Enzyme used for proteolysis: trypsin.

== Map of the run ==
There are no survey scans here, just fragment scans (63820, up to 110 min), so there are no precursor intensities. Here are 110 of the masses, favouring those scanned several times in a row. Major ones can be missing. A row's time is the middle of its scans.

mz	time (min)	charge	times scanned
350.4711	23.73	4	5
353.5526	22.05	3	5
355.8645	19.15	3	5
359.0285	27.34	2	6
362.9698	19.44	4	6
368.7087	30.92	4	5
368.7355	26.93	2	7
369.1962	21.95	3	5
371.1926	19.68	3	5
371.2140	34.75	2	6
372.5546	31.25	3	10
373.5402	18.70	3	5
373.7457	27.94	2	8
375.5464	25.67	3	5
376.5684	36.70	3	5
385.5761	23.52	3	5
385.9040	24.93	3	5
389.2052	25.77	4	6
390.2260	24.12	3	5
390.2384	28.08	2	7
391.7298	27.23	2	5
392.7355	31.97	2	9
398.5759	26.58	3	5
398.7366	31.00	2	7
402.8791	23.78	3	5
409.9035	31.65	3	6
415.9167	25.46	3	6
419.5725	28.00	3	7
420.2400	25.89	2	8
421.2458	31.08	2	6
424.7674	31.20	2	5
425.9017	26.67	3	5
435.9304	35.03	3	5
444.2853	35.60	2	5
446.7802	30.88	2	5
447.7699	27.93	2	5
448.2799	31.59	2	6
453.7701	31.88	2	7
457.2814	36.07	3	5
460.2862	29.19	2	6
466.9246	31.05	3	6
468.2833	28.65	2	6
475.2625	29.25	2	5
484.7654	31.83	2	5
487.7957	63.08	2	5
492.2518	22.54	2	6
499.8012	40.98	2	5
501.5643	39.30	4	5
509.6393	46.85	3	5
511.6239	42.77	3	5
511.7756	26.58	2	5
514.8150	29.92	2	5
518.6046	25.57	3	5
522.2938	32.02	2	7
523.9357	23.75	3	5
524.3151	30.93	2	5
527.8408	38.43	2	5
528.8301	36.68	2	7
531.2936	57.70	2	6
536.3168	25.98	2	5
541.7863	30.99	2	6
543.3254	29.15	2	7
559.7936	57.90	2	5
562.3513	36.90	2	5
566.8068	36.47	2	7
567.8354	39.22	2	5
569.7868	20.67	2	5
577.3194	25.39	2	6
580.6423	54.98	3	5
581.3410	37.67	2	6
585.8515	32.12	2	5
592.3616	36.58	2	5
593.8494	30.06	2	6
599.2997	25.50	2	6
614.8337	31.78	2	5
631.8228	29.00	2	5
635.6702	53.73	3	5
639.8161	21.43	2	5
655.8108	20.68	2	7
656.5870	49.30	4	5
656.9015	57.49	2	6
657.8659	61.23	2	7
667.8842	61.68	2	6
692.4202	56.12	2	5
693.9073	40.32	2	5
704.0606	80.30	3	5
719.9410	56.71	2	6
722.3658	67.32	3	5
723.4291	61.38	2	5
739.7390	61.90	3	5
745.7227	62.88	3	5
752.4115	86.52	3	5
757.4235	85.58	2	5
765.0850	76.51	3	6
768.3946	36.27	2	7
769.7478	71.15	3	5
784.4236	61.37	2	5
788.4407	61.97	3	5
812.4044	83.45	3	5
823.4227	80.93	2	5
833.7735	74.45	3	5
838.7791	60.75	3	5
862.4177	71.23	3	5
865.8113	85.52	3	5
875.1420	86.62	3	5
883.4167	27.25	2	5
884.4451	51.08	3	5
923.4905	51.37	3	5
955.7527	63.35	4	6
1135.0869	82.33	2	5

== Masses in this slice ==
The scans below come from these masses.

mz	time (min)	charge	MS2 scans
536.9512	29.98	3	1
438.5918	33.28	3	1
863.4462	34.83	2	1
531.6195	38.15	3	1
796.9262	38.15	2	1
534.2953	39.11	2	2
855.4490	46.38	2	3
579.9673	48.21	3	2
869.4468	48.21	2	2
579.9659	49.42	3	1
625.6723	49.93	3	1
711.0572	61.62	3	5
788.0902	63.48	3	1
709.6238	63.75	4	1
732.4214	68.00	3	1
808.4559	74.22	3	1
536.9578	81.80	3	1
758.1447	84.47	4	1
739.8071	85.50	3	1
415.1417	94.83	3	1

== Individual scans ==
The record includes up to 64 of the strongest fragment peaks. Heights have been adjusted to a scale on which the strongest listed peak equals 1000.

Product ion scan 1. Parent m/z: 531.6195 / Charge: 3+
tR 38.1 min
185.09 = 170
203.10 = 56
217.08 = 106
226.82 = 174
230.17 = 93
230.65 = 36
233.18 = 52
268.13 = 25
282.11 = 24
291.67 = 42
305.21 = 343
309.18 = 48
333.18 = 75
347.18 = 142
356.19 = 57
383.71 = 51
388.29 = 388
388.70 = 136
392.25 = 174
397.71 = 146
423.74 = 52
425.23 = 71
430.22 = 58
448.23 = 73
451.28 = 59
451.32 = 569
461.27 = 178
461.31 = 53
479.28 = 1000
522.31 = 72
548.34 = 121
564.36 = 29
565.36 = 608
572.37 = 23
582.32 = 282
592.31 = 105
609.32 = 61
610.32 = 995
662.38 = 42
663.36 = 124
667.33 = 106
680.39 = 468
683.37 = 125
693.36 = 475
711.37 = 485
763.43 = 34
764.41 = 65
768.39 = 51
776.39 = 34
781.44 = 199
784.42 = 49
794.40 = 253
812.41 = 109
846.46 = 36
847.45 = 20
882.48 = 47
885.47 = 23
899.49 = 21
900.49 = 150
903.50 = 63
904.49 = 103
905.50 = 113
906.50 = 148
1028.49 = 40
Interpretation: (tmtpro)-SSMTTTDNK(tmtpro)
Confidence in the match: 99%
Close rivals: none in contention
Peaks accounted for:
185.09 = 170 int TT-H2O
203.10 = 56 int TT
217.08 = 106 int TD
226.82 = 174 n/a
230.17 = 93 n/a
230.65 = 36 n/a
233.18 = 52 n/a
268.13 = 25 n/a
282.11 = 24 n/a
291.67 = 42 n/a
305.21 = 343 whole tag
309.18 = 48 n/a
333.18 = 75 n/a
347.18 = 142 n/a
356.19 = 57 n/a
383.71 = 51 n/a
388.29 = 388 n/a
388.70 = 136 n/a
392.25 = 174 b1
397.71 = 146 n/a
423.74 = 52 n/a
425.23 = 71 n/a
430.22 = 58 n/a
448.23 = 73 n/a
451.28 = 59 a2
451.32 = 569 y1
461.27 = 178 b2-H2O
461.31 = 53 n/a
479.28 = 1000 b2
522.31 = 72 n/a
548.34 = 121 y2-NH3
564.36 = 29 n/a
565.36 = 608 y2
572.37 = 23 n/a
582.32 = 282 a3
592.31 = 105 b3-H2O
609.32 = 61 n/a
610.32 = 995 b3
662.38 = 42 y3-H2O
663.36 = 124 y3-NH3
667.33 = 106 n/a
680.39 = 468 y3
683.37 = 125 a4
693.36 = 475 b4-H2O
711.37 = 485 b4
763.43 = 34 y4-H2O
764.41 = 65 y4-NH3
768.39 = 51 n/a
776.39 = 34 n/a
781.44 = 199 y4
784.42 = 49 a5
794.40 = 253 b5-H2O
812.41 = 109 b5
846.46 = 36 n/a
847.45 = 20 n/a
882.48 = 47 y5
885.47 = 23 n/a
899.49 = 21 n/a
900.49 = 150 n/a
903.50 = 63 n/a
904.49 = 103 n/a
905.50 = 113 n/a
906.50 = 148 n/a
1028.49 = 40 b7

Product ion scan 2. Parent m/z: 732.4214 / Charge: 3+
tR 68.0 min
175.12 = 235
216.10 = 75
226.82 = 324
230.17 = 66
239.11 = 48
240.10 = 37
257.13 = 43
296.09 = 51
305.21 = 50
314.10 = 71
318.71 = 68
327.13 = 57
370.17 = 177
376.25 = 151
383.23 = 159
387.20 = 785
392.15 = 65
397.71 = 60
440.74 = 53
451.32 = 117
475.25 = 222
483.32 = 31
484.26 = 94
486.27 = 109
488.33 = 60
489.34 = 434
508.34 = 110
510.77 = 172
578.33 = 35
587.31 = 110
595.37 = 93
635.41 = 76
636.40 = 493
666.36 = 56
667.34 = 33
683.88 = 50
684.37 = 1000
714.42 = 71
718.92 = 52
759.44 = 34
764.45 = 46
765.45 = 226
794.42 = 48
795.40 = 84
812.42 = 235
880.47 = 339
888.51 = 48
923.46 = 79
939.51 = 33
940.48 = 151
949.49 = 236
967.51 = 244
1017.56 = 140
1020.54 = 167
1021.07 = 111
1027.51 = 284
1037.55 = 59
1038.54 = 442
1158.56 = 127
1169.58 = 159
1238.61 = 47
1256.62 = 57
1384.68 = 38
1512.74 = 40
Interpretation: (tmtpro)-DLK(tmtpro)IENDVVTVADR
Confidence in the match: 30%
Close rivals: something else, 70%
Peaks accounted for:
175.12 = 235 y1
216.10 = 75 n/a
226.82 = 324 n/a
230.17 = 66 n/a
239.11 = 48 n/a
240.10 = 37 n/a
257.13 = 43 n/a
296.09 = 51 n/a
305.21 = 50 whole tag
314.10 = 71 n/a
318.71 = 68 n/a
327.13 = 57 n/a
370.17 = 177 n/a
376.25 = 151 n/a
383.23 = 159 n/a
387.20 = 785 n/a
392.15 = 65 n/a
397.71 = 60 n/a
440.74 = 53 n/a
451.32 = 117 n/a
475.25 = 222 n/a
483.32 = 31 b3++
484.26 = 94 n/a
486.27 = 109 n/a
488.33 = 60 n/a
489.34 = 434 n/a
508.34 = 110 n/a
510.77 = 172 n/a
578.33 = 35 n/a
587.31 = 110 n/a
595.37 = 93 b5-H2O++
635.41 = 76 n/a
636.40 = 493 n/a
666.36 = 56 n/a
667.34 = 33 n/a
683.88 = 50 n/a
684.37 = 1000 n/a
714.42 = 71 n/a
718.92 = 52 b7++
759.44 = 34 y7
764.45 = 46 n/a
765.45 = 226 n/a
794.42 = 48 n/a
795.40 = 84 n/a
812.42 = 235 n/a
880.47 = 339 n/a
888.51 = 48 y13++
923.46 = 79 n/a
939.51 = 33 n/a
940.48 = 151 n/a
949.49 = 236 n/a
967.51 = 244 n/a
1017.56 = 140 n/a
1020.54 = 167 n/a
1021.07 = 111 n/a
1027.51 = 284 n/a
1037.55 = 59 n/a
1038.54 = 442 n/a
1158.56 = 127 n/a
1169.58 = 159 n/a
1238.61 = 47 n/a
1256.62 = 57 n/a
1384.68 = 38 n/a
1512.74 = 40 n/a
Further peaks fit a co-eluting peptide: (tmtpro)-ALFEDSAMSQQPTVPDR/3 at m/z 732.70, with y3 387.20, y4 486.27, b2 489.34, y5 587.31, b3 636.40, y6 684.37, b4 765.45, y7 812.42, b5 880.47, y8 940.48, b6 967.51, y9 1027.51, b7 1038.54, y10 1158.56, b8 1169.58, b9 1256.62, b10 1384.68, b11 1512.74

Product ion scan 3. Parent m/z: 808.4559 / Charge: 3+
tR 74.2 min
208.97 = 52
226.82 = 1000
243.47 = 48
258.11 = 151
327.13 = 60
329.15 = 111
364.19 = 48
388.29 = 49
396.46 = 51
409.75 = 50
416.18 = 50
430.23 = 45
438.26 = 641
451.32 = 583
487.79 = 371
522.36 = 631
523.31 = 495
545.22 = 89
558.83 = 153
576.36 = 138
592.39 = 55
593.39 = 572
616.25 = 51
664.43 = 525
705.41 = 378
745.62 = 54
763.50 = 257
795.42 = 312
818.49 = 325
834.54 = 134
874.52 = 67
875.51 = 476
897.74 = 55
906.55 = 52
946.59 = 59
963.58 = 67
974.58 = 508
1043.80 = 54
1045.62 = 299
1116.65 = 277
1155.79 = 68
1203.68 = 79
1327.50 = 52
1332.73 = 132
Interpretation: (tmtpro)-GTIEIGVAASEQEAVAAAK(tmtpro)
Confidence in the match: 60%
Close rivals: (tmtpro)-GTIELGVAASEQEAVAAAK(tmtpro), 35%
These differ only by I and L, which have the same mass.
Peaks accounted for (first sequence):
208.97 = 52 n/a
226.82 = 1000 n/a
243.47 = 48 n/a
258.11 = 151 int EQ
327.13 = 60 n/a
329.15 = 111 int QEA
364.19 = 48 n/a
388.29 = 49 n/a
396.46 = 51 n/a
409.75 = 50 n/a
416.18 = 50 int ASEQ
430.23 = 45 n/a
438.26 = 641 n/a
451.32 = 583 y1
487.79 = 371 n/a
522.36 = 631 y2
523.31 = 495 n/a
545.22 = 89 n/a
558.83 = 153 n/a
576.36 = 138 b3
592.39 = 55 n/a
593.39 = 572 y3
616.25 = 51 n/a
664.43 = 525 y4
705.41 = 378 b4
745.62 = 54 n/a
763.50 = 257 y5
795.42 = 312 n/a
818.49 = 325 b5
834.54 = 134 y6
874.52 = 67 n/a
875.51 = 476 b6
897.74 = 55 n/a
906.55 = 52 n/a
946.59 = 59 a7
963.58 = 67 y7
974.58 = 508 b7
1043.80 = 54 n/a
1045.62 = 299 b8
1116.65 = 277 b9
1155.79 = 68 n/a
1203.68 = 79 b10
1327.50 = 52 n/a
1332.73 = 132 b11

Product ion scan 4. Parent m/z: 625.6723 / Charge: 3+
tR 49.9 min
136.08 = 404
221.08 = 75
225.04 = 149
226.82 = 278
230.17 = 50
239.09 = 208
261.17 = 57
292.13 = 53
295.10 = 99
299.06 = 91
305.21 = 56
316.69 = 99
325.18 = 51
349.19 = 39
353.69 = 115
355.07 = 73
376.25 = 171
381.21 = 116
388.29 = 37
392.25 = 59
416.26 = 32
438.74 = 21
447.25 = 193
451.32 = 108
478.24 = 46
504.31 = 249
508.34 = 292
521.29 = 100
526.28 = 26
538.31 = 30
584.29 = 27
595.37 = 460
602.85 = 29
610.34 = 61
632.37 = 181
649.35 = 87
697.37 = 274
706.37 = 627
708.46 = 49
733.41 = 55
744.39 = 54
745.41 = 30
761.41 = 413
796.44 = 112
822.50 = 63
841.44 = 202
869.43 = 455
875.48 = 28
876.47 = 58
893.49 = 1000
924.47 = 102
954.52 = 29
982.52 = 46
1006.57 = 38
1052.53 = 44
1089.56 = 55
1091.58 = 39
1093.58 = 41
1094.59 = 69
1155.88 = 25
Interpretation: (tmtpro)-SEQGYIPVSGHLQR
Confidence in the match: 99%
Close rivals: none in contention
Peaks accounted for:
136.08 = 404 Y immonium
221.08 = 75 n/a
225.04 = 149 n/a
226.82 = 278 n/a
230.17 = 50 n/a
239.09 = 208 n/a
261.17 = 57 n/a
292.13 = 53 n/a
295.10 = 99 n/a
299.06 = 91 n/a
305.21 = 56 whole tag
316.69 = 99 n/a
325.18 = 51 n/a
349.19 = 39 y6++
353.69 = 115 n/a
355.07 = 73 n/a
376.25 = 171 n/a
381.21 = 116 n/a
388.29 = 37 n/a
392.25 = 59 b1
416.26 = 32 y3
438.74 = 21 y8-NH3++
447.25 = 193 y8++
451.32 = 108 n/a
478.24 = 46 int PVSGH
504.31 = 249 n/a
508.34 = 292 n/a
521.29 = 100 b2
526.28 = 26 n/a
538.31 = 30 n/a
584.29 = 27 n/a
595.37 = 460 n/a
602.85 = 29 n/a
610.34 = 61 y5
632.37 = 181 n/a
649.35 = 87 b3
697.37 = 274 y6
706.37 = 627 b4
708.46 = 49 n/a
733.41 = 55 n/a
744.39 = 54 n/a
745.41 = 30 n/a
761.41 = 413 n/a
796.44 = 112 y7
822.50 = 63 n/a
841.44 = 202 a5
869.43 = 455 b5
875.48 = 28 y8-H2O
876.47 = 58 y8-NH3
893.49 = 1000 y8
924.47 = 102 n/a
954.52 = 29 a6
982.52 = 46 b6
1006.57 = 38 y9
1052.53 = 44 n/a
1089.56 = 55 n/a
1091.58 = 39 n/a
1093.58 = 41 n/a
1094.59 = 69 n/a
1155.88 = 25 n/a
Further peaks fit a co-eluting peptide: (tmtpro)-AQQEYQNLSGK(tmtpro)/3 at m/z 625.35, with y1 451.32, b2 504.31, y2 508.34, y3 595.37, b3 632.37, y4 708.46, b4 761.41, y5 822.50, b5 924.47, b6 1052.53

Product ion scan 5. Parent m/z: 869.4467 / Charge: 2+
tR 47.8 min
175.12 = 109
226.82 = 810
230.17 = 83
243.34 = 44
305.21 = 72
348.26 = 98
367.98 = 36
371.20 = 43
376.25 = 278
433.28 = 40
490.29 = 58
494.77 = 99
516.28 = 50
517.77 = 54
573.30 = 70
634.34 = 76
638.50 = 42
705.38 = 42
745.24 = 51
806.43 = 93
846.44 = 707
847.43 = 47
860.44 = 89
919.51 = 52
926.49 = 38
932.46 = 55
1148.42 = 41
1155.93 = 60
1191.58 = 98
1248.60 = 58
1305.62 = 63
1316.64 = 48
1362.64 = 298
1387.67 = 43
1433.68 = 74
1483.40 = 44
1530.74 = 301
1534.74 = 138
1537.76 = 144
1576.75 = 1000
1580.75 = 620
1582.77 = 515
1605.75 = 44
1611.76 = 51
Interpretation: (tmtpro)-AGGGSATLS(fo)MGQAAAR
Confidence in the match: 90%
Close rivals: none in contention
Peaks accounted for:
175.12 = 109 y1
226.82 = 810 n/a
230.17 = 83 n/a
243.34 = 44 n/a
305.21 = 72 whole tag
348.26 = 98 a1
367.98 = 36 n/a
371.20 = 43 y4-NH3
376.25 = 278 b1
433.28 = 40 b2
490.29 = 58 b3
494.77 = 99 n/a
516.28 = 50 y5
517.77 = 54 n/a
573.30 = 70 y6
634.34 = 76 b5
638.50 = 42 n/a
705.38 = 42 b6
745.24 = 51 n/a
806.43 = 93 b7
846.44 = 707 n/a
847.43 = 47 n/a
860.44 = 89 prec-H2O++
919.51 = 52 b8
926.49 = 38 n/a
932.46 = 55 y9
1148.42 = 41 n/a
1155.93 = 60 n/a
1191.58 = 98 y12
1248.60 = 58 y13
1305.62 = 63 y14
1316.64 = 48 n/a
1362.64 = 298 y15
1387.67 = 43 n/a
1433.68 = 74 n/a
1483.40 = 44 n/a
1530.74 = 301 n/a
1534.74 = 138 n/a
1537.76 = 144 n/a
1576.75 = 1000 n/a
1580.75 = 620 n/a
1582.77 = 515 n/a
1605.75 = 44 n/a
1611.76 = 51 n/a

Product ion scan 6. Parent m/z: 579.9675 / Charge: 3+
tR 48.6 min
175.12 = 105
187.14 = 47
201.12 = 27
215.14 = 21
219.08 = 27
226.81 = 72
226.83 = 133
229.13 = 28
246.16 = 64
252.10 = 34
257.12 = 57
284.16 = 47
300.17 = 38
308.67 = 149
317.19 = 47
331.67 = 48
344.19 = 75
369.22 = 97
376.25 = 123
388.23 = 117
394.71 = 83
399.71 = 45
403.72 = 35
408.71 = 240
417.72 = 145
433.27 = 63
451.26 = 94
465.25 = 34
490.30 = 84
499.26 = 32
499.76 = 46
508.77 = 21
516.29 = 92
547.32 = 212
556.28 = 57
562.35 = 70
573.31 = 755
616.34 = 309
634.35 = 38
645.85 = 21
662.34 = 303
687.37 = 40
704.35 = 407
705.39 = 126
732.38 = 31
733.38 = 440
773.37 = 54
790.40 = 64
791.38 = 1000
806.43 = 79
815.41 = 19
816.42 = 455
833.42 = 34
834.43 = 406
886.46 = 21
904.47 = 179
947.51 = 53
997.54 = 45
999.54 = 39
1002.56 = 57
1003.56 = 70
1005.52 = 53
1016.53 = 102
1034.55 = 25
Same neutral mass as scan 5, in a different charge state. A modification may sit on another residue here, which would move the fragments between the two sites. Shared peaks include that scan's b1, b2, b3, y1, y5 and y6.
Interpretation: (tmtpro)-AGGGS(fo)ATLSMGQAAAR
Confidence in the match: 70%
Close rivals: (tmtpro)-AGGGSAT(fo)LSMGQAAAR, 15%
The site of the modification is ambiguous.
Peaks accounted for (first sequence):
175.12 = 105 y1
187.14 = 47 int TL-CO
201.12 = 27 int LS
215.14 = 21 int TL
219.08 = 27 int SM
226.81 = 72 n/a
226.83 = 133 n/a
229.13 = 28 y2-NH3
246.16 = 64 y2
252.10 = 34 n/a
257.12 = 57 int GQA
284.16 = 47 n/a
300.17 = 38 y3-NH3
308.67 = 149 n/a
317.19 = 47 y3
331.67 = 48 n/a
344.19 = 75 n/a
369.22 = 97 n/a
376.25 = 123 b1
388.23 = 117 y4
394.71 = 83 n/a
399.71 = 45 n/a
403.72 = 35 n/a
408.71 = 240 n/a
417.72 = 145 n/a
433.27 = 63 b2
451.26 = 94 n/a
465.25 = 34 n/a
490.30 = 84 b3
499.26 = 32 y5-NH3
499.76 = 46 n/a
508.77 = 21 n/a
516.29 = 92 y5
547.32 = 212 b4
556.28 = 57 y6-NH3
562.35 = 70 n/a
573.31 = 755 y6
616.34 = 309 n/a
634.35 = 38 a5
645.85 = 21 n/a
662.34 = 303 b5
687.37 = 40 n/a
704.35 = 407 y7
705.39 = 126 a6
732.38 = 31 n/a
733.38 = 440 b6
773.37 = 54 y8-H2O
790.40 = 64 n/a
791.38 = 1000 y8
806.43 = 79 a7
815.41 = 19 n/a
816.42 = 455 b7-H2O
833.42 = 34 n/a
834.43 = 406 b7
886.46 = 21 y9-H2O
904.47 = 179 y9
947.51 = 53 b8
997.54 = 45 n/a
999.54 = 39 n/a
1002.56 = 57 n/a
1003.56 = 70 n/a
1005.52 = 53 y10
1016.53 = 102 b9-H2O
1034.55 = 25 b9

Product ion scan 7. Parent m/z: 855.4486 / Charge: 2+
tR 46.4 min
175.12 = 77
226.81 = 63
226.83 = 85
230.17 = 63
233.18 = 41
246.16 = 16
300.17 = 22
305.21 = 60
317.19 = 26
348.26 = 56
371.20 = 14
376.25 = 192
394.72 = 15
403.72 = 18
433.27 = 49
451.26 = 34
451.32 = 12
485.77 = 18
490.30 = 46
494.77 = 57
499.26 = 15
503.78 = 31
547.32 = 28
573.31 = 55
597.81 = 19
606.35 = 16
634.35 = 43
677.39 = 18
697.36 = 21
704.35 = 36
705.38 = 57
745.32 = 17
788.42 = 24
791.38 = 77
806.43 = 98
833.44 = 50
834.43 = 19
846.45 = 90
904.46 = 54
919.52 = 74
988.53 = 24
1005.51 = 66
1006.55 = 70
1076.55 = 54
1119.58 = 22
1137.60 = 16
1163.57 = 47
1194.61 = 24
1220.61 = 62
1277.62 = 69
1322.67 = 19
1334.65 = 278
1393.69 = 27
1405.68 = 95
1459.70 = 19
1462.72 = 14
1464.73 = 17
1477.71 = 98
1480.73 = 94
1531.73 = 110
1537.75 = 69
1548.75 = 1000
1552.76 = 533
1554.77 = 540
Relative to scan 5, this peptide measures about 28.00 Da lighter. Recurring here: scan 5's b2, b3, b5, b6, b7, b8, y1 and y6. Moved by the same mass: scan 5's y9 to 904.46, y12 to 1163.57, y13 to 1220.61, y14 to 1277.62, y15 to 1334.65.
Interpretation: (tmtpro)-AGGGSATLSMGQAAAR
Confidence in the match: 99%
Close rivals: none in contention
Peaks accounted for:
175.12 = 77 y1
226.81 = 63 n/a
226.83 = 85 n/a
230.17 = 63 n/a
233.18 = 41 n/a
246.16 = 16 y2
300.17 = 22 y3-NH3
305.21 = 60 whole tag
317.19 = 26 y3
348.26 = 56 a1
371.20 = 14 y4-NH3
376.25 = 192 b1
394.72 = 15 n/a
403.72 = 18 n/a
433.27 = 49 b2
451.26 = 34 n/a
451.32 = 12 n/a
485.77 = 18 n/a
490.30 = 46 b3
494.77 = 57 n/a
499.26 = 15 y5-NH3
503.78 = 31 n/a
547.32 = 28 b4
573.31 = 55 y6
597.81 = 19 n/a
606.35 = 16 a5
634.35 = 43 b5
677.39 = 18 a6
697.36 = 21 n/a
704.35 = 36 y7
705.38 = 57 b6
745.32 = 17 n/a
788.42 = 24 b7-H2O
791.38 = 77 y8
806.43 = 98 b7
833.44 = 50 n/a
834.43 = 19 n/a
846.45 = 90 prec-H2O++
904.46 = 54 y9
919.52 = 74 b8
988.53 = 24 b9-H2O
1005.51 = 66 y10
1006.55 = 70 b9
1076.55 = 54 y11
1119.58 = 22 b10-H2O
1137.60 = 16 b10
1163.57 = 47 y12
1194.61 = 24 b11
1220.61 = 62 y13
1277.62 = 69 y14
1322.67 = 19 b12
1334.65 = 278 y15
1393.69 = 27 b13
1405.68 = 95 n/a
1459.70 = 19 n/a
1462.72 = 14 n/a
1464.73 = 17 b14
1477.71 = 98 n/a
1480.73 = 94 n/a
1531.73 = 110 n/a
1537.75 = 69 n/a
1548.75 = 1000 n/a
1552.76 = 533 n/a
1554.77 = 540 n/a

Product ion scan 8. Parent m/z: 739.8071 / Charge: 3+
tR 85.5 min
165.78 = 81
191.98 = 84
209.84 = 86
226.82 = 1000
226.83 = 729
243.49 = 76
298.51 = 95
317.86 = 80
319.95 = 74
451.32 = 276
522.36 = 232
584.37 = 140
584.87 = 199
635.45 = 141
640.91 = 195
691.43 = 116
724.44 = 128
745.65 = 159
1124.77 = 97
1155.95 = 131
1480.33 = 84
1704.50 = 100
Interpretation: unassigned

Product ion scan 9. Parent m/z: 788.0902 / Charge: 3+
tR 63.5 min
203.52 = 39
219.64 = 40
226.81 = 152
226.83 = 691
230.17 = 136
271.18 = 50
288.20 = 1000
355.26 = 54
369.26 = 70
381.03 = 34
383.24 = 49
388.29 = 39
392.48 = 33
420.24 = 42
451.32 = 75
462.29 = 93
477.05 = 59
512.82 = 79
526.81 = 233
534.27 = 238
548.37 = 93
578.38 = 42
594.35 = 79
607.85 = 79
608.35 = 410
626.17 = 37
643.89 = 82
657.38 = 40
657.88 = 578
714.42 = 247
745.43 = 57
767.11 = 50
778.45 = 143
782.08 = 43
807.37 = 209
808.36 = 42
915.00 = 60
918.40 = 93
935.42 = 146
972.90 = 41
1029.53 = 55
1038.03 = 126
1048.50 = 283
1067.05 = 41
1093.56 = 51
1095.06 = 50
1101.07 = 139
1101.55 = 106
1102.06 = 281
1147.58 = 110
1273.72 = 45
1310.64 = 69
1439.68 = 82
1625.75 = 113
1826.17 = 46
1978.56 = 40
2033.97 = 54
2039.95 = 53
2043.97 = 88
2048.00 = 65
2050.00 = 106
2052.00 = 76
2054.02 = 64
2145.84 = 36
Interpretation: (tmtpro)-K(tmtpro)GEEYVIQGTDMDLR
Confidence in the match: 99%
Close rivals: none in contention
Peaks accounted for:
203.52 = 39 n/a
219.64 = 40 n/a
226.81 = 152 n/a
226.83 = 691 n/a
230.17 = 136 n/a
271.18 = 50 y2-NH3
288.20 = 1000 y2
355.26 = 54 n/a
369.26 = 70 b1++
381.03 = 34 n/a
383.24 = 49 n/a
388.29 = 39 n/a
392.48 = 33 n/a
420.24 = 42 n/a
451.32 = 75 n/a
462.29 = 93 b3++
477.05 = 59 n/a
512.82 = 79 n/a
526.81 = 233 b4++
534.27 = 238 y4
548.37 = 93 n/a
578.38 = 42 n/a
594.35 = 79 n/a
607.85 = 79 n/a
608.35 = 410 b5++
626.17 = 37 n/a
643.89 = 82 n/a
657.38 = 40 n/a
657.88 = 578 b6++
714.42 = 247 b7++
745.43 = 57 n/a
767.11 = 50 n/a
778.45 = 143 b8++
782.08 = 43 prec-H2O+++
807.37 = 209 y7
808.36 = 42 n/a
915.00 = 60 b11++
918.40 = 93 y8-NH3
935.42 = 146 y8
972.90 = 41 n/a
1029.53 = 55 n/a
1038.03 = 126 b13++
1048.50 = 283 y9
1067.05 = 41 n/a
1093.56 = 51 n/a
1095.06 = 50 n/a
1101.07 = 139 n/a
1101.55 = 106 n/a
1102.06 = 281 n/a
1147.58 = 110 y10
1273.72 = 45 n/a
1310.64 = 69 y11
1439.68 = 82 y12
1625.75 = 113 y14
1826.17 = 46 n/a
1978.56 = 40 n/a
2033.97 = 54 n/a
2039.95 = 53 n/a
2043.97 = 88 n/a
2048.00 = 65 n/a
2050.00 = 106 n/a
2052.00 = 76 n/a
2054.02 = 64 n/a
2145.84 = 36 n/a

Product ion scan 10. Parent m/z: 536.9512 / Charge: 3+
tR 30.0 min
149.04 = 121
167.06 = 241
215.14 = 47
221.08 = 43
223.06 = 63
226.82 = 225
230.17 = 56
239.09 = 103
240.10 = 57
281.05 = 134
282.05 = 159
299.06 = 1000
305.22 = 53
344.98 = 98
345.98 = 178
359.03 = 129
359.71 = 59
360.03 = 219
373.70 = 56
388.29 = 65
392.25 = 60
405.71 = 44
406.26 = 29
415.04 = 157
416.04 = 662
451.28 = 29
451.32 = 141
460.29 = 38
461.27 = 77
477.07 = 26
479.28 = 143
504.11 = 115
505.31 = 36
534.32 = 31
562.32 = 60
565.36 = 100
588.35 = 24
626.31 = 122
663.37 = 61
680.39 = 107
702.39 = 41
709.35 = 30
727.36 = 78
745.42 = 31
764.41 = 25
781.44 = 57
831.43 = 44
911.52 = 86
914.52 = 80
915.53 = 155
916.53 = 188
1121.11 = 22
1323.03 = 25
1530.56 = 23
Relative to scan 1, the neutral mass is about 16.00 Da heavier. Shared peaks include scan 1's b1, b2, y1, y2, y3 and y4. Moved by the same mass: that scan's b3 to 626.31, b4 to 727.36.
Interpretation: (tmtpro)-SSM(ox)TTTDNK(tmtpro)
Confidence in the match: 99%
Close rivals: none in contention
Peaks accounted for:
149.04 = 121 n/a
167.06 = 241 n/a
215.14 = 47 n/a
221.08 = 43 n/a
223.06 = 63 n/a
226.82 = 225 n/a
230.17 = 56 n/a
239.09 = 103 n/a
240.10 = 57 n/a
281.05 = 134 n/a
282.05 = 159 n/a
299.06 = 1000 n/a
305.22 = 53 whole tag
344.98 = 98 n/a
345.98 = 178 n/a
359.03 = 129 n/a
359.71 = 59 n/a
360.03 = 219 n/a
373.70 = 56 n/a
388.29 = 65 n/a
392.25 = 60 b1
405.71 = 44 n/a
406.26 = 29 n/a
415.04 = 157 n/a
416.04 = 662 n/a
451.28 = 29 a2
451.32 = 141 y1
460.29 = 38 n/a
461.27 = 77 b2-H2O
477.07 = 26 n/a
479.28 = 143 b2
504.11 = 115 n/a
505.31 = 36 n/a
534.32 = 31 n/a
562.32 = 60 b3-CH4SO
565.36 = 100 y2
588.35 = 24 n/a
626.31 = 122 b3
663.37 = 61 y3-NH3
680.39 = 107 y3
702.39 = 41 n/a
709.35 = 30 b4-H2O
727.36 = 78 b4
745.42 = 31 n/a
764.41 = 25 y4-NH3
781.44 = 57 y4
831.43 = 44 n/a
911.52 = 86 n/a
914.52 = 80 n/a
915.53 = 155 n/a
916.53 = 188 n/a
1121.11 = 22 n/a
1323.03 = 25 n/a
1530.56 = 23 n/a

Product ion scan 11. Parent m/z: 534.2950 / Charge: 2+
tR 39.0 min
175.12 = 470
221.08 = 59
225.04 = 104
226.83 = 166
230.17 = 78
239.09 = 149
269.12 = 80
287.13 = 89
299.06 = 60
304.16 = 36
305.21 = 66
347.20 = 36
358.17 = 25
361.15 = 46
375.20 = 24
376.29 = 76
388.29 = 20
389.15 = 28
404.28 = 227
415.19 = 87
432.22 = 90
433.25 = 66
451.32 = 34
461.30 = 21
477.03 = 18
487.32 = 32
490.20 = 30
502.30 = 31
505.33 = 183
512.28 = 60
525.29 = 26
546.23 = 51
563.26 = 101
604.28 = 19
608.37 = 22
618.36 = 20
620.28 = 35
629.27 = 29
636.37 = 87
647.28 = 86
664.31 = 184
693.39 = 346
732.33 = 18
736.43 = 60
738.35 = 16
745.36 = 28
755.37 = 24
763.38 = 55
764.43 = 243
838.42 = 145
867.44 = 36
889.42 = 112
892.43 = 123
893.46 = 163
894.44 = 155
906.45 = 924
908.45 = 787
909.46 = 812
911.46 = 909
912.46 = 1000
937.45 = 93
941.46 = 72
Interpretation: (tmtpro)-VTMGAER
Confidence in the match: 99%
Close rivals: none in contention
Peaks accounted for:
175.12 = 470 y1
221.08 = 59 n/a
225.04 = 104 n/a
226.83 = 166 n/a
230.17 = 78 n/a
239.09 = 149 n/a
269.12 = 80 n/a
287.13 = 89 y2-NH3
299.06 = 60 n/a
304.16 = 36 y2
305.21 = 66 whole tag
347.20 = 36 n/a
358.17 = 25 y3-NH3
361.15 = 46 int TMGA
375.20 = 24 y3
376.29 = 76 a1
388.29 = 20 n/a
389.15 = 28 int MGAE
404.28 = 227 b1
415.19 = 87 y4-NH3
432.22 = 90 y4
433.25 = 66 n/a
451.32 = 34 n/a
461.30 = 21 n/a
477.03 = 18 n/a
487.32 = 32 b2-H2O
490.20 = 30 n/a
502.30 = 31 n/a
505.33 = 183 b2
512.28 = 60 n/a
525.29 = 26 prec-H2O++
546.23 = 51 y5-NH3
563.26 = 101 y5
604.28 = 19 n/a
608.37 = 22 a3
618.36 = 20 b3-H2O
620.28 = 35 n/a
629.27 = 29 n/a
636.37 = 87 b3
647.28 = 86 y6-NH3
664.31 = 184 y6
693.39 = 346 b4
732.33 = 18 n/a
736.43 = 60 a5
738.35 = 16 n/a
745.36 = 28 n/a
755.37 = 24 n/a
763.38 = 55 n/a
764.43 = 243 b5
838.42 = 145 n/a
867.44 = 36 n/a
889.42 = 112 n/a
892.43 = 123 n/a
893.46 = 163 n/a
894.44 = 155 n/a
906.45 = 924 n/a
908.45 = 787 n/a
909.46 = 812 n/a
911.46 = 909 n/a
912.46 = 1000 n/a
937.45 = 93 n/a
941.46 = 72 n/a

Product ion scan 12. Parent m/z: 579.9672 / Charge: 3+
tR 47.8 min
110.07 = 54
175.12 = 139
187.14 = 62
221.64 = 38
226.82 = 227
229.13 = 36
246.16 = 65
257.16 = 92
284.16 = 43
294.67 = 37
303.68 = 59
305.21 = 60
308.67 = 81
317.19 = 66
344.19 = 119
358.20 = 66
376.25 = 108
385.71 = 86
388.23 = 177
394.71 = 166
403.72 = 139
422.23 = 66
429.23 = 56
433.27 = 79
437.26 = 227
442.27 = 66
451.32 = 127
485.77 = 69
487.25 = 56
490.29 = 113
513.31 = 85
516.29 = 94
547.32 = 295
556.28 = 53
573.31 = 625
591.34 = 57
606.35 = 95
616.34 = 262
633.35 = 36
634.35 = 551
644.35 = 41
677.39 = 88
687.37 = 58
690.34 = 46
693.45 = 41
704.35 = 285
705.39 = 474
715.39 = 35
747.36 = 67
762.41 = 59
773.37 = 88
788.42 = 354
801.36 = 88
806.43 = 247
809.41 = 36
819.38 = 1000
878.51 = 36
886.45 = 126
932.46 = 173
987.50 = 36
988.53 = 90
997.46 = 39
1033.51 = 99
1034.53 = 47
The same neutral mass as scan 5, in a different charge state and at about the same time. Shared peaks include scan 5's b3, b5, b6, b7, y1, y5, y6 and y9.
Interpretation: (tmtpro)-AGGGSATLS(fo)MGQAAAR
Confidence in the match: 90%
Close rivals: none in contention
Peaks accounted for:
110.07 = 54 n/a
175.12 = 139 y1
187.14 = 62 n/a
221.64 = 38 n/a
226.82 = 227 n/a
229.13 = 36 y2-NH3
246.16 = 65 y2
257.16 = 92 n/a
284.16 = 43 n/a
294.67 = 37 n/a
303.68 = 59 n/a
305.21 = 60 whole tag
308.67 = 81 n/a
317.19 = 66 y3
344.19 = 119 n/a
358.20 = 66 n/a
376.25 = 108 b1
385.71 = 86 n/a
388.23 = 177 y4
394.71 = 166 n/a
403.72 = 139 n/a
422.23 = 66 n/a
429.23 = 56 n/a
433.27 = 79 b2
437.26 = 227 n/a
442.27 = 66 n/a
451.32 = 127 n/a
485.77 = 69 n/a
487.25 = 56 n/a
490.29 = 113 b3
513.31 = 85 n/a
516.29 = 94 y5
547.32 = 295 b4
556.28 = 53 y6-NH3
573.31 = 625 y6
591.34 = 57 n/a
606.35 = 95 a5
616.34 = 262 b5-H2O
633.35 = 36 n/a
634.35 = 551 b5
644.35 = 41 n/a
677.39 = 88 a6
687.37 = 58 b6-H2O
690.34 = 46 n/a
693.45 = 41 n/a
704.35 = 285 y7
705.39 = 474 b6
715.39 = 35 n/a
747.36 = 67 n/a
762.41 = 59 n/a
773.37 = 88 n/a
788.42 = 354 b7-H2O
801.36 = 88 y8-H2O
806.43 = 247 b7
809.41 = 36 n/a
819.38 = 1000 y8
878.51 = 36 n/a
886.45 = 126 n/a
932.46 = 173 y9
987.50 = 36 n/a
988.53 = 90 n/a
997.46 = 39 n/a
1033.51 = 99 y10
1034.53 = 47 b9

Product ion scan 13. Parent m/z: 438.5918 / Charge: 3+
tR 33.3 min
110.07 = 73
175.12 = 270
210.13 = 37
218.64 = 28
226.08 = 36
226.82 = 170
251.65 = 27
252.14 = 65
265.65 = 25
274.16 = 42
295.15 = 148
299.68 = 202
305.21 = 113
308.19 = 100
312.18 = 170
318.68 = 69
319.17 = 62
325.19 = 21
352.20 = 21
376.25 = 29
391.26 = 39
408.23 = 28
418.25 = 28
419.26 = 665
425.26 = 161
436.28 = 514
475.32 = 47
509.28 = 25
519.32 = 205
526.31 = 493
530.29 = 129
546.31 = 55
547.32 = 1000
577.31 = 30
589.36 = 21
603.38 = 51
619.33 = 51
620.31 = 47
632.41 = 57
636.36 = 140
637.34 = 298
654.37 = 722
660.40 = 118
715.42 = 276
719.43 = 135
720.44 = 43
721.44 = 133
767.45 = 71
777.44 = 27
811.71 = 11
Interpretation: (tmtpro)-NQIQTIHR
Confidence in the match: 99%
Close rivals: none in contention
Peaks accounted for:
110.07 = 73 H immonium
175.12 = 270 y1
210.13 = 37 n/a
218.64 = 28 n/a
226.08 = 36 n/a
226.82 = 170 n/a
251.65 = 27 n/a
252.14 = 65 n/a
265.65 = 25 n/a
274.16 = 42 n/a
295.15 = 148 y2-NH3
299.68 = 202 n/a
305.21 = 113 whole tag
308.19 = 100 n/a
312.18 = 170 y2
318.68 = 69 y5-H2O++
319.17 = 62 y5-NH3++
325.19 = 21 n/a
352.20 = 21 int TIH
376.25 = 29 n/a
391.26 = 39 a1
408.23 = 28 y3-NH3
418.25 = 28 n/a
419.26 = 665 b1
425.26 = 161 y3
436.28 = 514 n/a
475.32 = 47 n/a
509.28 = 25 y4-NH3
519.32 = 205 a2
526.31 = 493 y4
530.29 = 129 b2-NH3
546.31 = 55 n/a
547.32 = 1000 b2
577.31 = 30 n/a
589.36 = 21 n/a
603.38 = 51 n/a
619.33 = 51 n/a
620.31 = 47 n/a
632.41 = 57 a3
636.36 = 140 y5-H2O
637.34 = 298 y5-NH3
654.37 = 722 y5
660.40 = 118 b3
715.42 = 276 n/a
719.43 = 135 n/a
720.44 = 43 n/a
721.44 = 133 n/a
767.45 = 71 y6
777.44 = 27 n/a
811.71 = 11 n/a

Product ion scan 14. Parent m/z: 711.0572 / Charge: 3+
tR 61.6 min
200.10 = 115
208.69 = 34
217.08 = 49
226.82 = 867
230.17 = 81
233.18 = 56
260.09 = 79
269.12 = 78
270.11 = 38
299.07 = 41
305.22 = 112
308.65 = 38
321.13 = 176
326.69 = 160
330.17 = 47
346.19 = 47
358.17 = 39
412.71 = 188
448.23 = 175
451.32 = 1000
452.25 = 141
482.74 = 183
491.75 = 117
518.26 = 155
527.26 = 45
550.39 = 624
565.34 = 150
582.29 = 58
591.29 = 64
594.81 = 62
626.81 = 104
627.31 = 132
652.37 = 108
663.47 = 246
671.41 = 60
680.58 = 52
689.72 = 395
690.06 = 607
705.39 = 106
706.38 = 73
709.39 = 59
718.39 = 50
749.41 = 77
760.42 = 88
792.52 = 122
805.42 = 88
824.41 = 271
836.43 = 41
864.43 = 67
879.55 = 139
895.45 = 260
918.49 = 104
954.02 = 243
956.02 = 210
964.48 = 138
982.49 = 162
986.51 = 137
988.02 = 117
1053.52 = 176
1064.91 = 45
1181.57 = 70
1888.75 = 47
Interpretation: (tmtpro)-M(ox)LSGDASAQASELVK(tmtpro)
Confidence in the match: 99%
Close rivals: none in contention
Peaks accounted for:
200.10 = 115 n/a
208.69 = 34 n/a
217.08 = 49 n/a
226.82 = 867 n/a
230.17 = 81 n/a
233.18 = 56 n/a
260.09 = 79 int SGD
269.12 = 78 n/a
270.11 = 38 n/a
299.07 = 41 n/a
305.22 = 112 whole tag
308.65 = 38 n/a
321.13 = 176 n/a
326.69 = 160 n/a
330.17 = 47 int SEL
346.19 = 47 n/a
358.17 = 39 int ASAQ
412.71 = 188 n/a
448.23 = 175 n/a
451.32 = 1000 y1
452.25 = 141 b1
482.74 = 183 n/a
491.75 = 117 n/a
518.26 = 155 n/a
527.26 = 45 n/a
550.39 = 624 y2
565.34 = 150 b2
582.29 = 58 n/a
591.29 = 64 n/a
594.81 = 62 n/a
626.81 = 104 n/a
627.31 = 132 n/a
652.37 = 108 b3
663.47 = 246 y3
671.41 = 60 n/a
680.58 = 52 n/a
689.72 = 395 prec-CH4SO+++
690.06 = 607 prec-CH4SO+++ isotope
705.39 = 106 n/a
706.38 = 73 n/a
709.39 = 59 b4
718.39 = 50 n/a
749.41 = 77 n/a
760.42 = 88 b5-CH4SO
792.52 = 122 y4
805.42 = 88 n/a
824.41 = 271 b5
836.43 = 41 n/a
864.43 = 67 n/a
879.55 = 139 y5
895.45 = 260 b6
918.49 = 104 b7-CH4SO
954.02 = 243 n/a
956.02 = 210 n/a
964.48 = 138 b7-H2O
982.49 = 162 b7
986.51 = 137 n/a
988.02 = 117 n/a
1053.52 = 176 b8
1064.91 = 45 n/a
1181.57 = 70 b9
1888.75 = 47 n/a

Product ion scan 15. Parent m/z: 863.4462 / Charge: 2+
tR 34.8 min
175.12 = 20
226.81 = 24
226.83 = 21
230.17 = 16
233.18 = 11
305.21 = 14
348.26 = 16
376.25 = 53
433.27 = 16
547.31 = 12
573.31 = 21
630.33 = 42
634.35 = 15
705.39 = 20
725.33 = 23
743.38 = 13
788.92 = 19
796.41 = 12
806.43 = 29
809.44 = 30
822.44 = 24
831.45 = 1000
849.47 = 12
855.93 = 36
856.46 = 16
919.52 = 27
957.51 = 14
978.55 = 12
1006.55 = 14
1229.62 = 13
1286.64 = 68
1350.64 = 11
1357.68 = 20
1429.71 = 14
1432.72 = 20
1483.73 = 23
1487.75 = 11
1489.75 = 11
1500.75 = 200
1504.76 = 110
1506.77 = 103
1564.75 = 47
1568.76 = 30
Against scan 7, this peptide measures about 16.00 Da heavier. Shared peaks include that scan's b4, b5, b6, b7, b8, b9, y1 and y6. Moved by the same mass: that scan's y15 to 1350.64.
Interpretation: (tmtpro)-AGGGSATLSM(ox)GQAAAR
Confidence in the match: 90%
Close rivals: none in contention
Peaks accounted for:
175.12 = 20 y1
226.81 = 24 n/a
226.83 = 21 n/a
230.17 = 16 n/a
233.18 = 11 n/a
305.21 = 14 whole tag
348.26 = 16 a1
376.25 = 53 b1
433.27 = 16 b2
547.31 = 12 b4
573.31 = 21 y6
630.33 = 42 n/a
634.35 = 15 b5
705.39 = 20 b6
725.33 = 23 n/a
743.38 = 13 y8-CH4SO
788.92 = 19 n/a
796.41 = 12 n/a
806.43 = 29 b7
809.44 = 30 n/a
822.44 = 24 n/a
831.45 = 1000 prec-CH4SO++
849.47 = 12 n/a
855.93 = 36 n/a
856.46 = 16 y9-CH4SO
919.52 = 27 b8
957.51 = 14 y10-CH4SO
978.55 = 12 a9
1006.55 = 14 b9
1229.62 = 13 y14-CH4SO
1286.64 = 68 y15-CH4SO
1350.64 = 11 y15
1357.68 = 20 n/a
1429.71 = 14 n/a
1432.72 = 20 n/a
1483.73 = 23 n/a
1487.75 = 11 n/a
1489.75 = 11 n/a
1500.75 = 200 n/a
1504.76 = 110 n/a
1506.77 = 103 n/a
1564.75 = 47 n/a
1568.76 = 30 n/a

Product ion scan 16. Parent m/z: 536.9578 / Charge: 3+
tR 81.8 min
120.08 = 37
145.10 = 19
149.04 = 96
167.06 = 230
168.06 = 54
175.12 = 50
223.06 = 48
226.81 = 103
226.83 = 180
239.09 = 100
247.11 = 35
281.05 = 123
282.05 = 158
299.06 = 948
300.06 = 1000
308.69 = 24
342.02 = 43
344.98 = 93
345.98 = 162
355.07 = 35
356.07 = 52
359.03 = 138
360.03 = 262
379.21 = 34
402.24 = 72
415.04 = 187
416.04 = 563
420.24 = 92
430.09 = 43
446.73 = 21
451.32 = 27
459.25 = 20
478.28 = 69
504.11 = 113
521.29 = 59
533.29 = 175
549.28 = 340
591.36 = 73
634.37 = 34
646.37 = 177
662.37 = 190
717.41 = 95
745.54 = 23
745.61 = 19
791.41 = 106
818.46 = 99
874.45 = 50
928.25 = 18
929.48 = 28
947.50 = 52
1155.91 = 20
Interpretation: (tmtpro)-DEIETALMNIR
Confidence in the match: 99%
Close rivals: none in contention
Peaks accounted for:
120.08 = 37 n/a
145.10 = 19 n/a
149.04 = 96 n/a
167.06 = 230 n/a
168.06 = 54 n/a
175.12 = 50 y1
223.06 = 48 n/a
226.81 = 103 n/a
226.83 = 180 n/a
239.09 = 100 n/a
247.11 = 35 n/a
281.05 = 123 n/a
282.05 = 158 n/a
299.06 = 948 n/a
300.06 = 1000 n/a
308.69 = 24 n/a
342.02 = 43 n/a
344.98 = 93 n/a
345.98 = 162 n/a
355.07 = 35 n/a
356.07 = 52 n/a
359.03 = 138 n/a
360.03 = 262 n/a
379.21 = 34 n/a
402.24 = 72 y3
415.04 = 187 n/a
416.04 = 563 n/a
420.24 = 92 b1
430.09 = 43 n/a
446.73 = 21 n/a
451.32 = 27 n/a
459.25 = 20 n/a
478.28 = 69 n/a
504.11 = 113 n/a
521.29 = 59 a2
533.29 = 175 y4
549.28 = 340 b2
591.36 = 73 n/a
634.37 = 34 a3
646.37 = 177 y5
662.37 = 190 b3
717.41 = 95 y6
745.54 = 23 n/a
745.61 = 19 n/a
791.41 = 106 b4
818.46 = 99 y7
874.45 = 50 b5-H2O
928.25 = 18 n/a
929.48 = 28 y8-H2O
947.50 = 52 y8
1155.91 = 20 n/a

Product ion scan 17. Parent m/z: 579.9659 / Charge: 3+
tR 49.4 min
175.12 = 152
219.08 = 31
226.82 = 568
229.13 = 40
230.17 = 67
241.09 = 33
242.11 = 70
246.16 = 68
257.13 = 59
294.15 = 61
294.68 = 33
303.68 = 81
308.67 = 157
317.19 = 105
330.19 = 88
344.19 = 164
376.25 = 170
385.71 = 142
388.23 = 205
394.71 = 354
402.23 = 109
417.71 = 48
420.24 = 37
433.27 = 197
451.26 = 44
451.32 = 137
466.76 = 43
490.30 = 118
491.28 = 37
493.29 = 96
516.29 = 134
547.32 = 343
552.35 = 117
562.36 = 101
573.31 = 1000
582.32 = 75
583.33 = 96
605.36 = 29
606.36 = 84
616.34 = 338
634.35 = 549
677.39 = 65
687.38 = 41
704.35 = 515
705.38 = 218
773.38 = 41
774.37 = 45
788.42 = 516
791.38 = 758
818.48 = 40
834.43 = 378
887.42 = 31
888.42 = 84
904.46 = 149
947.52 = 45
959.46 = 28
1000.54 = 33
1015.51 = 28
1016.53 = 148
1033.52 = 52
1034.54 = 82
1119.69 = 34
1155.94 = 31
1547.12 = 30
The same neutral mass as scan 5, in a different charge state, but 2 min later. A modification may sit on another residue here, which would move the fragments between the two sites. Shared peaks include that scan's b1, b2, b3, b5, b6, y1, y5 and y6.
Interpretation: (tmtpro)-AGGGSAT(fo)LSMGQAAAR
Confidence in the match: 90%
Close rivals: none in contention
Peaks accounted for:
175.12 = 152 y1
219.08 = 31 int SM
226.82 = 568 n/a
229.13 = 40 y2-NH3
230.17 = 67 n/a
241.09 = 33 n/a
242.11 = 70 n/a
246.16 = 68 y2
257.13 = 59 int GQA
294.15 = 61 n/a
294.68 = 33 n/a
303.68 = 81 n/a
308.67 = 157 n/a
317.19 = 105 y3
330.19 = 88 n/a
344.19 = 164 n/a
376.25 = 170 b1
385.71 = 142 n/a
388.23 = 205 y4
394.71 = 354 n/a
402.23 = 109 n/a
417.71 = 48 n/a
420.24 = 37 n/a
433.27 = 197 b2
451.26 = 44 n/a
451.32 = 137 n/a
466.76 = 43 n/a
490.30 = 118 b3
491.28 = 37 n/a
493.29 = 96 n/a
516.29 = 134 y5
547.32 = 343 b4
552.35 = 117 n/a
562.36 = 101 n/a
573.31 = 1000 y6
582.32 = 75 n/a
583.33 = 96 n/a
605.36 = 29 n/a
606.36 = 84 a5
616.34 = 338 b5-H2O
634.35 = 549 b5
677.39 = 65 a6
687.38 = 41 b6-H2O
704.35 = 515 y7
705.38 = 218 b6
773.38 = 41 y8-H2O
774.37 = 45 n/a
788.42 = 516 n/a
791.38 = 758 y8
818.48 = 40 n/a
834.43 = 378 b7
887.42 = 31 n/a
888.42 = 84 n/a
904.46 = 149 y9
947.52 = 45 b8
959.46 = 28 n/a
1000.54 = 33 n/a
1015.51 = 28 n/a
1016.53 = 148 b9-H2O
1033.52 = 52 n/a
1034.54 = 82 b9
1119.69 = 34 n/a
1155.94 = 31 n/a
1547.12 = 30 n/a

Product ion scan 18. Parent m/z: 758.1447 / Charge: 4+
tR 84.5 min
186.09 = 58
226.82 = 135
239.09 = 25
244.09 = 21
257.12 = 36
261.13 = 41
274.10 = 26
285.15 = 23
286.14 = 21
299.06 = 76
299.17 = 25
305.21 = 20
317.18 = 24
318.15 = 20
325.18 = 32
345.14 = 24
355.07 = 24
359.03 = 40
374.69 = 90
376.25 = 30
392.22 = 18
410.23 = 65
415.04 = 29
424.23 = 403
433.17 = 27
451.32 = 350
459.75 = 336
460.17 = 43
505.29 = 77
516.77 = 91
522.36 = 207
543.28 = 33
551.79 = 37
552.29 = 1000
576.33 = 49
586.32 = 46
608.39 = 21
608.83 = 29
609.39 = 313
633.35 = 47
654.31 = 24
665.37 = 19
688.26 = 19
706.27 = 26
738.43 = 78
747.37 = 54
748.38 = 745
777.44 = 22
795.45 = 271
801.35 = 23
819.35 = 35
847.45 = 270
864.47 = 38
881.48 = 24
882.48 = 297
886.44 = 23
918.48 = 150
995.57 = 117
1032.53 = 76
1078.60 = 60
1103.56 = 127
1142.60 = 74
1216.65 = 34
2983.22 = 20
Interpretation: (tmtpro)-AEAGDVANAILDGTDAVM(ox)LSGESAK(tmtpro)
Confidence in the match: 99%
Close rivals: none in contention
Peaks accounted for:
186.09 = 58 int AN
226.82 = 135 n/a
239.09 = 25 n/a
244.09 = 21 int AGD
257.12 = 36 int ANA
261.13 = 41 int M(ox)L
274.10 = 26 int DGT
285.15 = 23 int VAN
286.14 = 21 int DVA
299.06 = 76 n/a
299.17 = 25 int NAI
305.21 = 20 whole tag
317.18 = 24 n/a
318.15 = 20 int AVM(ox)
325.18 = 32 n/a
345.14 = 24 int GTDA
355.07 = 24 n/a
359.03 = 40 n/a
374.69 = 90 n/a
376.25 = 30 b1
392.22 = 18 n/a
410.23 = 65 n/a
415.04 = 29 n/a
424.23 = 403 n/a
433.17 = 27 int DAVM(ox)
451.32 = 350 y1
459.75 = 336 n/a
460.17 = 43 n/a
505.29 = 77 b2
516.77 = 91 n/a
522.36 = 207 y2
543.28 = 33 n/a
551.79 = 37 n/a
552.29 = 1000 n/a
576.33 = 49 b3
586.32 = 46 n/a
608.39 = 21 n/a
608.83 = 29 n/a
609.39 = 313 y3
633.35 = 47 b4
654.31 = 24 n/a
665.37 = 19 n/a
688.26 = 19 n/a
706.27 = 26 n/a
738.43 = 78 y4
747.37 = 54 n/a
748.38 = 745 b5
777.44 = 22 y5-H2O
795.45 = 271 y5
801.35 = 23 n/a
819.35 = 35 n/a
847.45 = 270 b6
864.47 = 38 y6-H2O
881.48 = 24 n/a
882.48 = 297 y6
886.44 = 23 n/a
918.48 = 150 b7
995.57 = 117 y7
1032.53 = 76 b8
1078.60 = 60 y8-CH4SO
1103.56 = 127 b9
1142.60 = 74 y8
1216.65 = 34 b10
2983.22 = 20 n/a

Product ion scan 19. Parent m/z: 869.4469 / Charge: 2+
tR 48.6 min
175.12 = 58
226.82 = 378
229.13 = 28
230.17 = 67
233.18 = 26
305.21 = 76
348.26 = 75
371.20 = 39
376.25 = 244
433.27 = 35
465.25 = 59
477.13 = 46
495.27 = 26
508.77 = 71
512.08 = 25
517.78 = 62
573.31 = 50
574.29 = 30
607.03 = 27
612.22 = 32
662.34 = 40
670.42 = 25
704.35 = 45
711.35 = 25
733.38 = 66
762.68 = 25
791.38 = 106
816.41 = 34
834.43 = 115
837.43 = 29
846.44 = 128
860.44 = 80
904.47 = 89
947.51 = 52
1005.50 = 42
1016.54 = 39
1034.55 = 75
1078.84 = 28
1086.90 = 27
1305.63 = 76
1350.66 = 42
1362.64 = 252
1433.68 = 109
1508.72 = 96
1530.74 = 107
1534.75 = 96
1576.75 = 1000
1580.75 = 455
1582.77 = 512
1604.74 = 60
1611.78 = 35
The same precursor as scan 5. A modification may sit on another residue here, which would move the fragments between the two sites. Shared peaks include that scan's b1, b2, y1, y6, y14 and y15.
Interpretation: (tmtpro)-AGGGS(fo)ATLSMGQAAAR
Confidence in the match: 85%
Close rivals: something else, 15%
Peaks accounted for:
175.12 = 58 y1
226.82 = 378 n/a
229.13 = 28 y2-NH3
230.17 = 67 n/a
233.18 = 26 n/a
305.21 = 76 whole tag
348.26 = 75 a1
371.20 = 39 y4-NH3
376.25 = 244 b1
433.27 = 35 b2
465.25 = 59 n/a
477.13 = 46 n/a
495.27 = 26 n/a
508.77 = 71 n/a
512.08 = 25 n/a
517.78 = 62 n/a
573.31 = 50 y6
574.29 = 30 n/a
607.03 = 27 n/a
612.22 = 32 n/a
662.34 = 40 b5
670.42 = 25 n/a
704.35 = 45 y7
711.35 = 25 n/a
733.38 = 66 b6
762.68 = 25 n/a
791.38 = 106 y8
816.41 = 34 b7-H2O
834.43 = 115 b7
837.43 = 29 n/a
846.44 = 128 n/a
860.44 = 80 prec-H2O++
904.47 = 89 y9
947.51 = 52 b8
1005.50 = 42 n/a
1016.54 = 39 b9-H2O
1034.55 = 75 b9
1078.84 = 28 n/a
1086.90 = 27 n/a
1305.63 = 76 y14
1350.66 = 42 b12
1362.64 = 252 y15
1433.68 = 109 n/a
1508.72 = 96 n/a
1530.74 = 107 n/a
1534.75 = 96 n/a
1576.75 = 1000 n/a
1580.75 = 455 n/a
1582.77 = 512 n/a
1604.74 = 60 n/a
1611.78 = 35 n/a

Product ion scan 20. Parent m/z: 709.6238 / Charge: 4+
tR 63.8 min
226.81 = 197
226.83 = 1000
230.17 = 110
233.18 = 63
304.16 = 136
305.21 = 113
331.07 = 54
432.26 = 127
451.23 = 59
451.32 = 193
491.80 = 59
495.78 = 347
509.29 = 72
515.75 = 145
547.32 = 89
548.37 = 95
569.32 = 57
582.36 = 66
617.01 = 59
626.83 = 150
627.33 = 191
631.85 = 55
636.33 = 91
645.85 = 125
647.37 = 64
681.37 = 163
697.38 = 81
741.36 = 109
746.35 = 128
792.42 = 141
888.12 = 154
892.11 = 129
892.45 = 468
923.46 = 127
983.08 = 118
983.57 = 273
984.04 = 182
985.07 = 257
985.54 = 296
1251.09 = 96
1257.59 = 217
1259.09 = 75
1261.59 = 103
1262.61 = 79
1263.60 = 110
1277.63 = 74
Interpretation: (tmtpro)-VVSREDFDK(tmtpro)YLEQGQEER
Confidence in the match: 90%
Close rivals: none in contention
Peaks accounted for:
226.81 = 197 n/a
226.83 = 1000 n/a
230.17 = 110 n/a
233.18 = 63 n/a
304.16 = 136 y2
305.21 = 113 whole tag
331.07 = 54 n/a
432.26 = 127 n/a
451.23 = 59 n/a
451.32 = 193 n/a
491.80 = 59 n/a
495.78 = 347 b6++
509.29 = 72 n/a
515.75 = 145 n/a
547.32 = 89 n/a
548.37 = 95 n/a
569.32 = 57 b7++
582.36 = 66 n/a
617.01 = 59 n/a
626.83 = 150 b8++
627.33 = 191 b8++ isotope
631.85 = 55 n/a
636.33 = 91 n/a
645.85 = 125 n/a
647.37 = 64 n/a
681.37 = 163 n/a
697.38 = 81 b12+++
741.36 = 109 n/a
746.35 = 128 y6
792.42 = 141 y10++
888.12 = 154 n/a
892.11 = 129 n/a
892.45 = 468 n/a
923.46 = 127 y12++
983.08 = 118 n/a
983.57 = 273 n/a
984.04 = 182 n/a
985.07 = 257 n/a
985.54 = 296 n/a
1251.09 = 96 n/a
1257.59 = 217 n/a
1259.09 = 75 n/a
1261.59 = 103 n/a
1262.61 = 79 n/a
1263.60 = 110 n/a
1277.63 = 74 n/a

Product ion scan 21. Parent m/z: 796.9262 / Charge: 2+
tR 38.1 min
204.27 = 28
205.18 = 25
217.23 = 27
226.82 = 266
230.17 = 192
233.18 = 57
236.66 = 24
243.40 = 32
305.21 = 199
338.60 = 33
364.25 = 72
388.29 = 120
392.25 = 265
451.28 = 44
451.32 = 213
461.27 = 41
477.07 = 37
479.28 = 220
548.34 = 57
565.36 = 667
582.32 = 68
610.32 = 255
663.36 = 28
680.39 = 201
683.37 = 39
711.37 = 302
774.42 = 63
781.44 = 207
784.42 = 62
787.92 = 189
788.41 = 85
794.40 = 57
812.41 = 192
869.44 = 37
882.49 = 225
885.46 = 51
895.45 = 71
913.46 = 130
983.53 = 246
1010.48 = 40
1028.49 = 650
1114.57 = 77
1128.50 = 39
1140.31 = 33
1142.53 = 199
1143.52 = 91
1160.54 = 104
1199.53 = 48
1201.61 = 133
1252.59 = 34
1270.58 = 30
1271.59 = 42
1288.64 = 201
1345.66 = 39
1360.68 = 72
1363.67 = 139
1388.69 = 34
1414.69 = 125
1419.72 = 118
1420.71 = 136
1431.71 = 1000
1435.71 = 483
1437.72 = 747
Same neutral mass as scan 1, in a different charge state and at about the same time. The peaks in common include scan 1's b4, b5, b7, y1, y2, y3, y4 and y5.
Interpretation: (tmtpro)-SSMTTTDNK(tmtpro)
Confidence in the match: 99%
Close rivals: none in contention
Peaks accounted for:
204.27 = 28 n/a
205.18 = 25 n/a
217.23 = 27 n/a
226.82 = 266 n/a
230.17 = 192 n/a
233.18 = 57 n/a
236.66 = 24 n/a
243.40 = 32 n/a
305.21 = 199 whole tag
338.60 = 33 n/a
364.25 = 72 a1
388.29 = 120 n/a
392.25 = 265 b1
451.28 = 44 a2
451.32 = 213 y1
461.27 = 41 b2-H2O
477.07 = 37 n/a
479.28 = 220 b2
548.34 = 57 y2-NH3
565.36 = 667 y2
582.32 = 68 a3
610.32 = 255 b3
663.36 = 28 y3-NH3
680.39 = 201 y3
683.37 = 39 a4
711.37 = 302 b4
774.42 = 63 n/a
781.44 = 207 y4
784.42 = 62 a5
787.92 = 189 prec-H2O++
788.41 = 85 prec-NH3++
794.40 = 57 b5-H2O
812.41 = 192 b5
869.44 = 37 n/a
882.49 = 225 y5
885.46 = 51 a6
895.45 = 71 b6-H2O
913.46 = 130 b6
983.53 = 246 y6
1010.48 = 40 b7-H2O
1028.49 = 650 b7
1114.57 = 77 y7
1128.50 = 39 n/a
1140.31 = 33 n/a
1142.53 = 199 b8
1143.52 = 91 n/a
1160.54 = 104 n/a
1199.53 = 48 n/a
1201.61 = 133 y8
1252.59 = 34 n/a
1270.58 = 30 n/a
1271.59 = 42 n/a
1288.64 = 201 n/a
1345.66 = 39 n/a
1360.68 = 72 n/a
1363.67 = 139 n/a
1388.69 = 34 n/a
1414.69 = 125 n/a
1419.72 = 118 n/a
1420.71 = 136 n/a
1431.71 = 1000 n/a
1435.71 = 483 n/a
1437.72 = 747 n/a

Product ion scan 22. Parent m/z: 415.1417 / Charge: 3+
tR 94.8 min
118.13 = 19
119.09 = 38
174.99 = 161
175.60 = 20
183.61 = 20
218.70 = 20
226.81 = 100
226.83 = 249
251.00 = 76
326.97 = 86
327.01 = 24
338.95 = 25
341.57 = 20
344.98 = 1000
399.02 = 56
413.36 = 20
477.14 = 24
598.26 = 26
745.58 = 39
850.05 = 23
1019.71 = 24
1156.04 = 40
Interpretation: no reliable match

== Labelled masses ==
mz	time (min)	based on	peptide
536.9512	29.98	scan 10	(tmtpro)-SSM(ox)TTTDNK(tmtpro)
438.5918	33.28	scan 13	(tmtpro)-NQIQTIHR
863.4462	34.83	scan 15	(tmtpro)-AGGGSATLSM(ox)GQAAAR
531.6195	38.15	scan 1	(tmtpro)-SSMTTTDNK(tmtpro)
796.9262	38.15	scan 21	(tmtpro)-SSMTTTDNK(tmtpro)
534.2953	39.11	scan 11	(tmtpro)-VTMGAER
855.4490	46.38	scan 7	(tmtpro)-AGGGSATLSMGQAAAR
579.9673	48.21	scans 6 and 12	(tmtpro)-AGGGSATLS(fo)MGQAAAR
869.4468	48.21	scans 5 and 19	(tmtpro)-AGGGSATLS(fo)MGQAAAR
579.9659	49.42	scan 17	(tmtpro)-AGGGSAT(fo)LSMGQAAAR
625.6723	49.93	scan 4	(tmtpro)-SEQGYIPVSGHLQR
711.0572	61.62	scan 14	(tmtpro)-M(ox)LSGDASAQASELVK(tmtpro)
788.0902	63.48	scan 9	(tmtpro)-K(tmtpro)GEEYVIQGTDMDLR
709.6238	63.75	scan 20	(tmtpro)-VVSREDFDK(tmtpro)YLEQGQEER
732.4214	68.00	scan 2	(tmtpro)-DLK(tmtpro)IENDVVTVADR (only a guess)
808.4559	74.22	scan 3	(tmtpro)-GTIEIGVAASEQEAVAAAK(tmtpro) (I or L uncertain)
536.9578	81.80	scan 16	(tmtpro)-DEIETALMNIR
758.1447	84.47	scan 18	(tmtpro)-AEAGDVANAILDGTDAVM(ox)LSGESAK(tmtpro)
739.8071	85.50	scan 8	not assigned
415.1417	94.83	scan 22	not assigned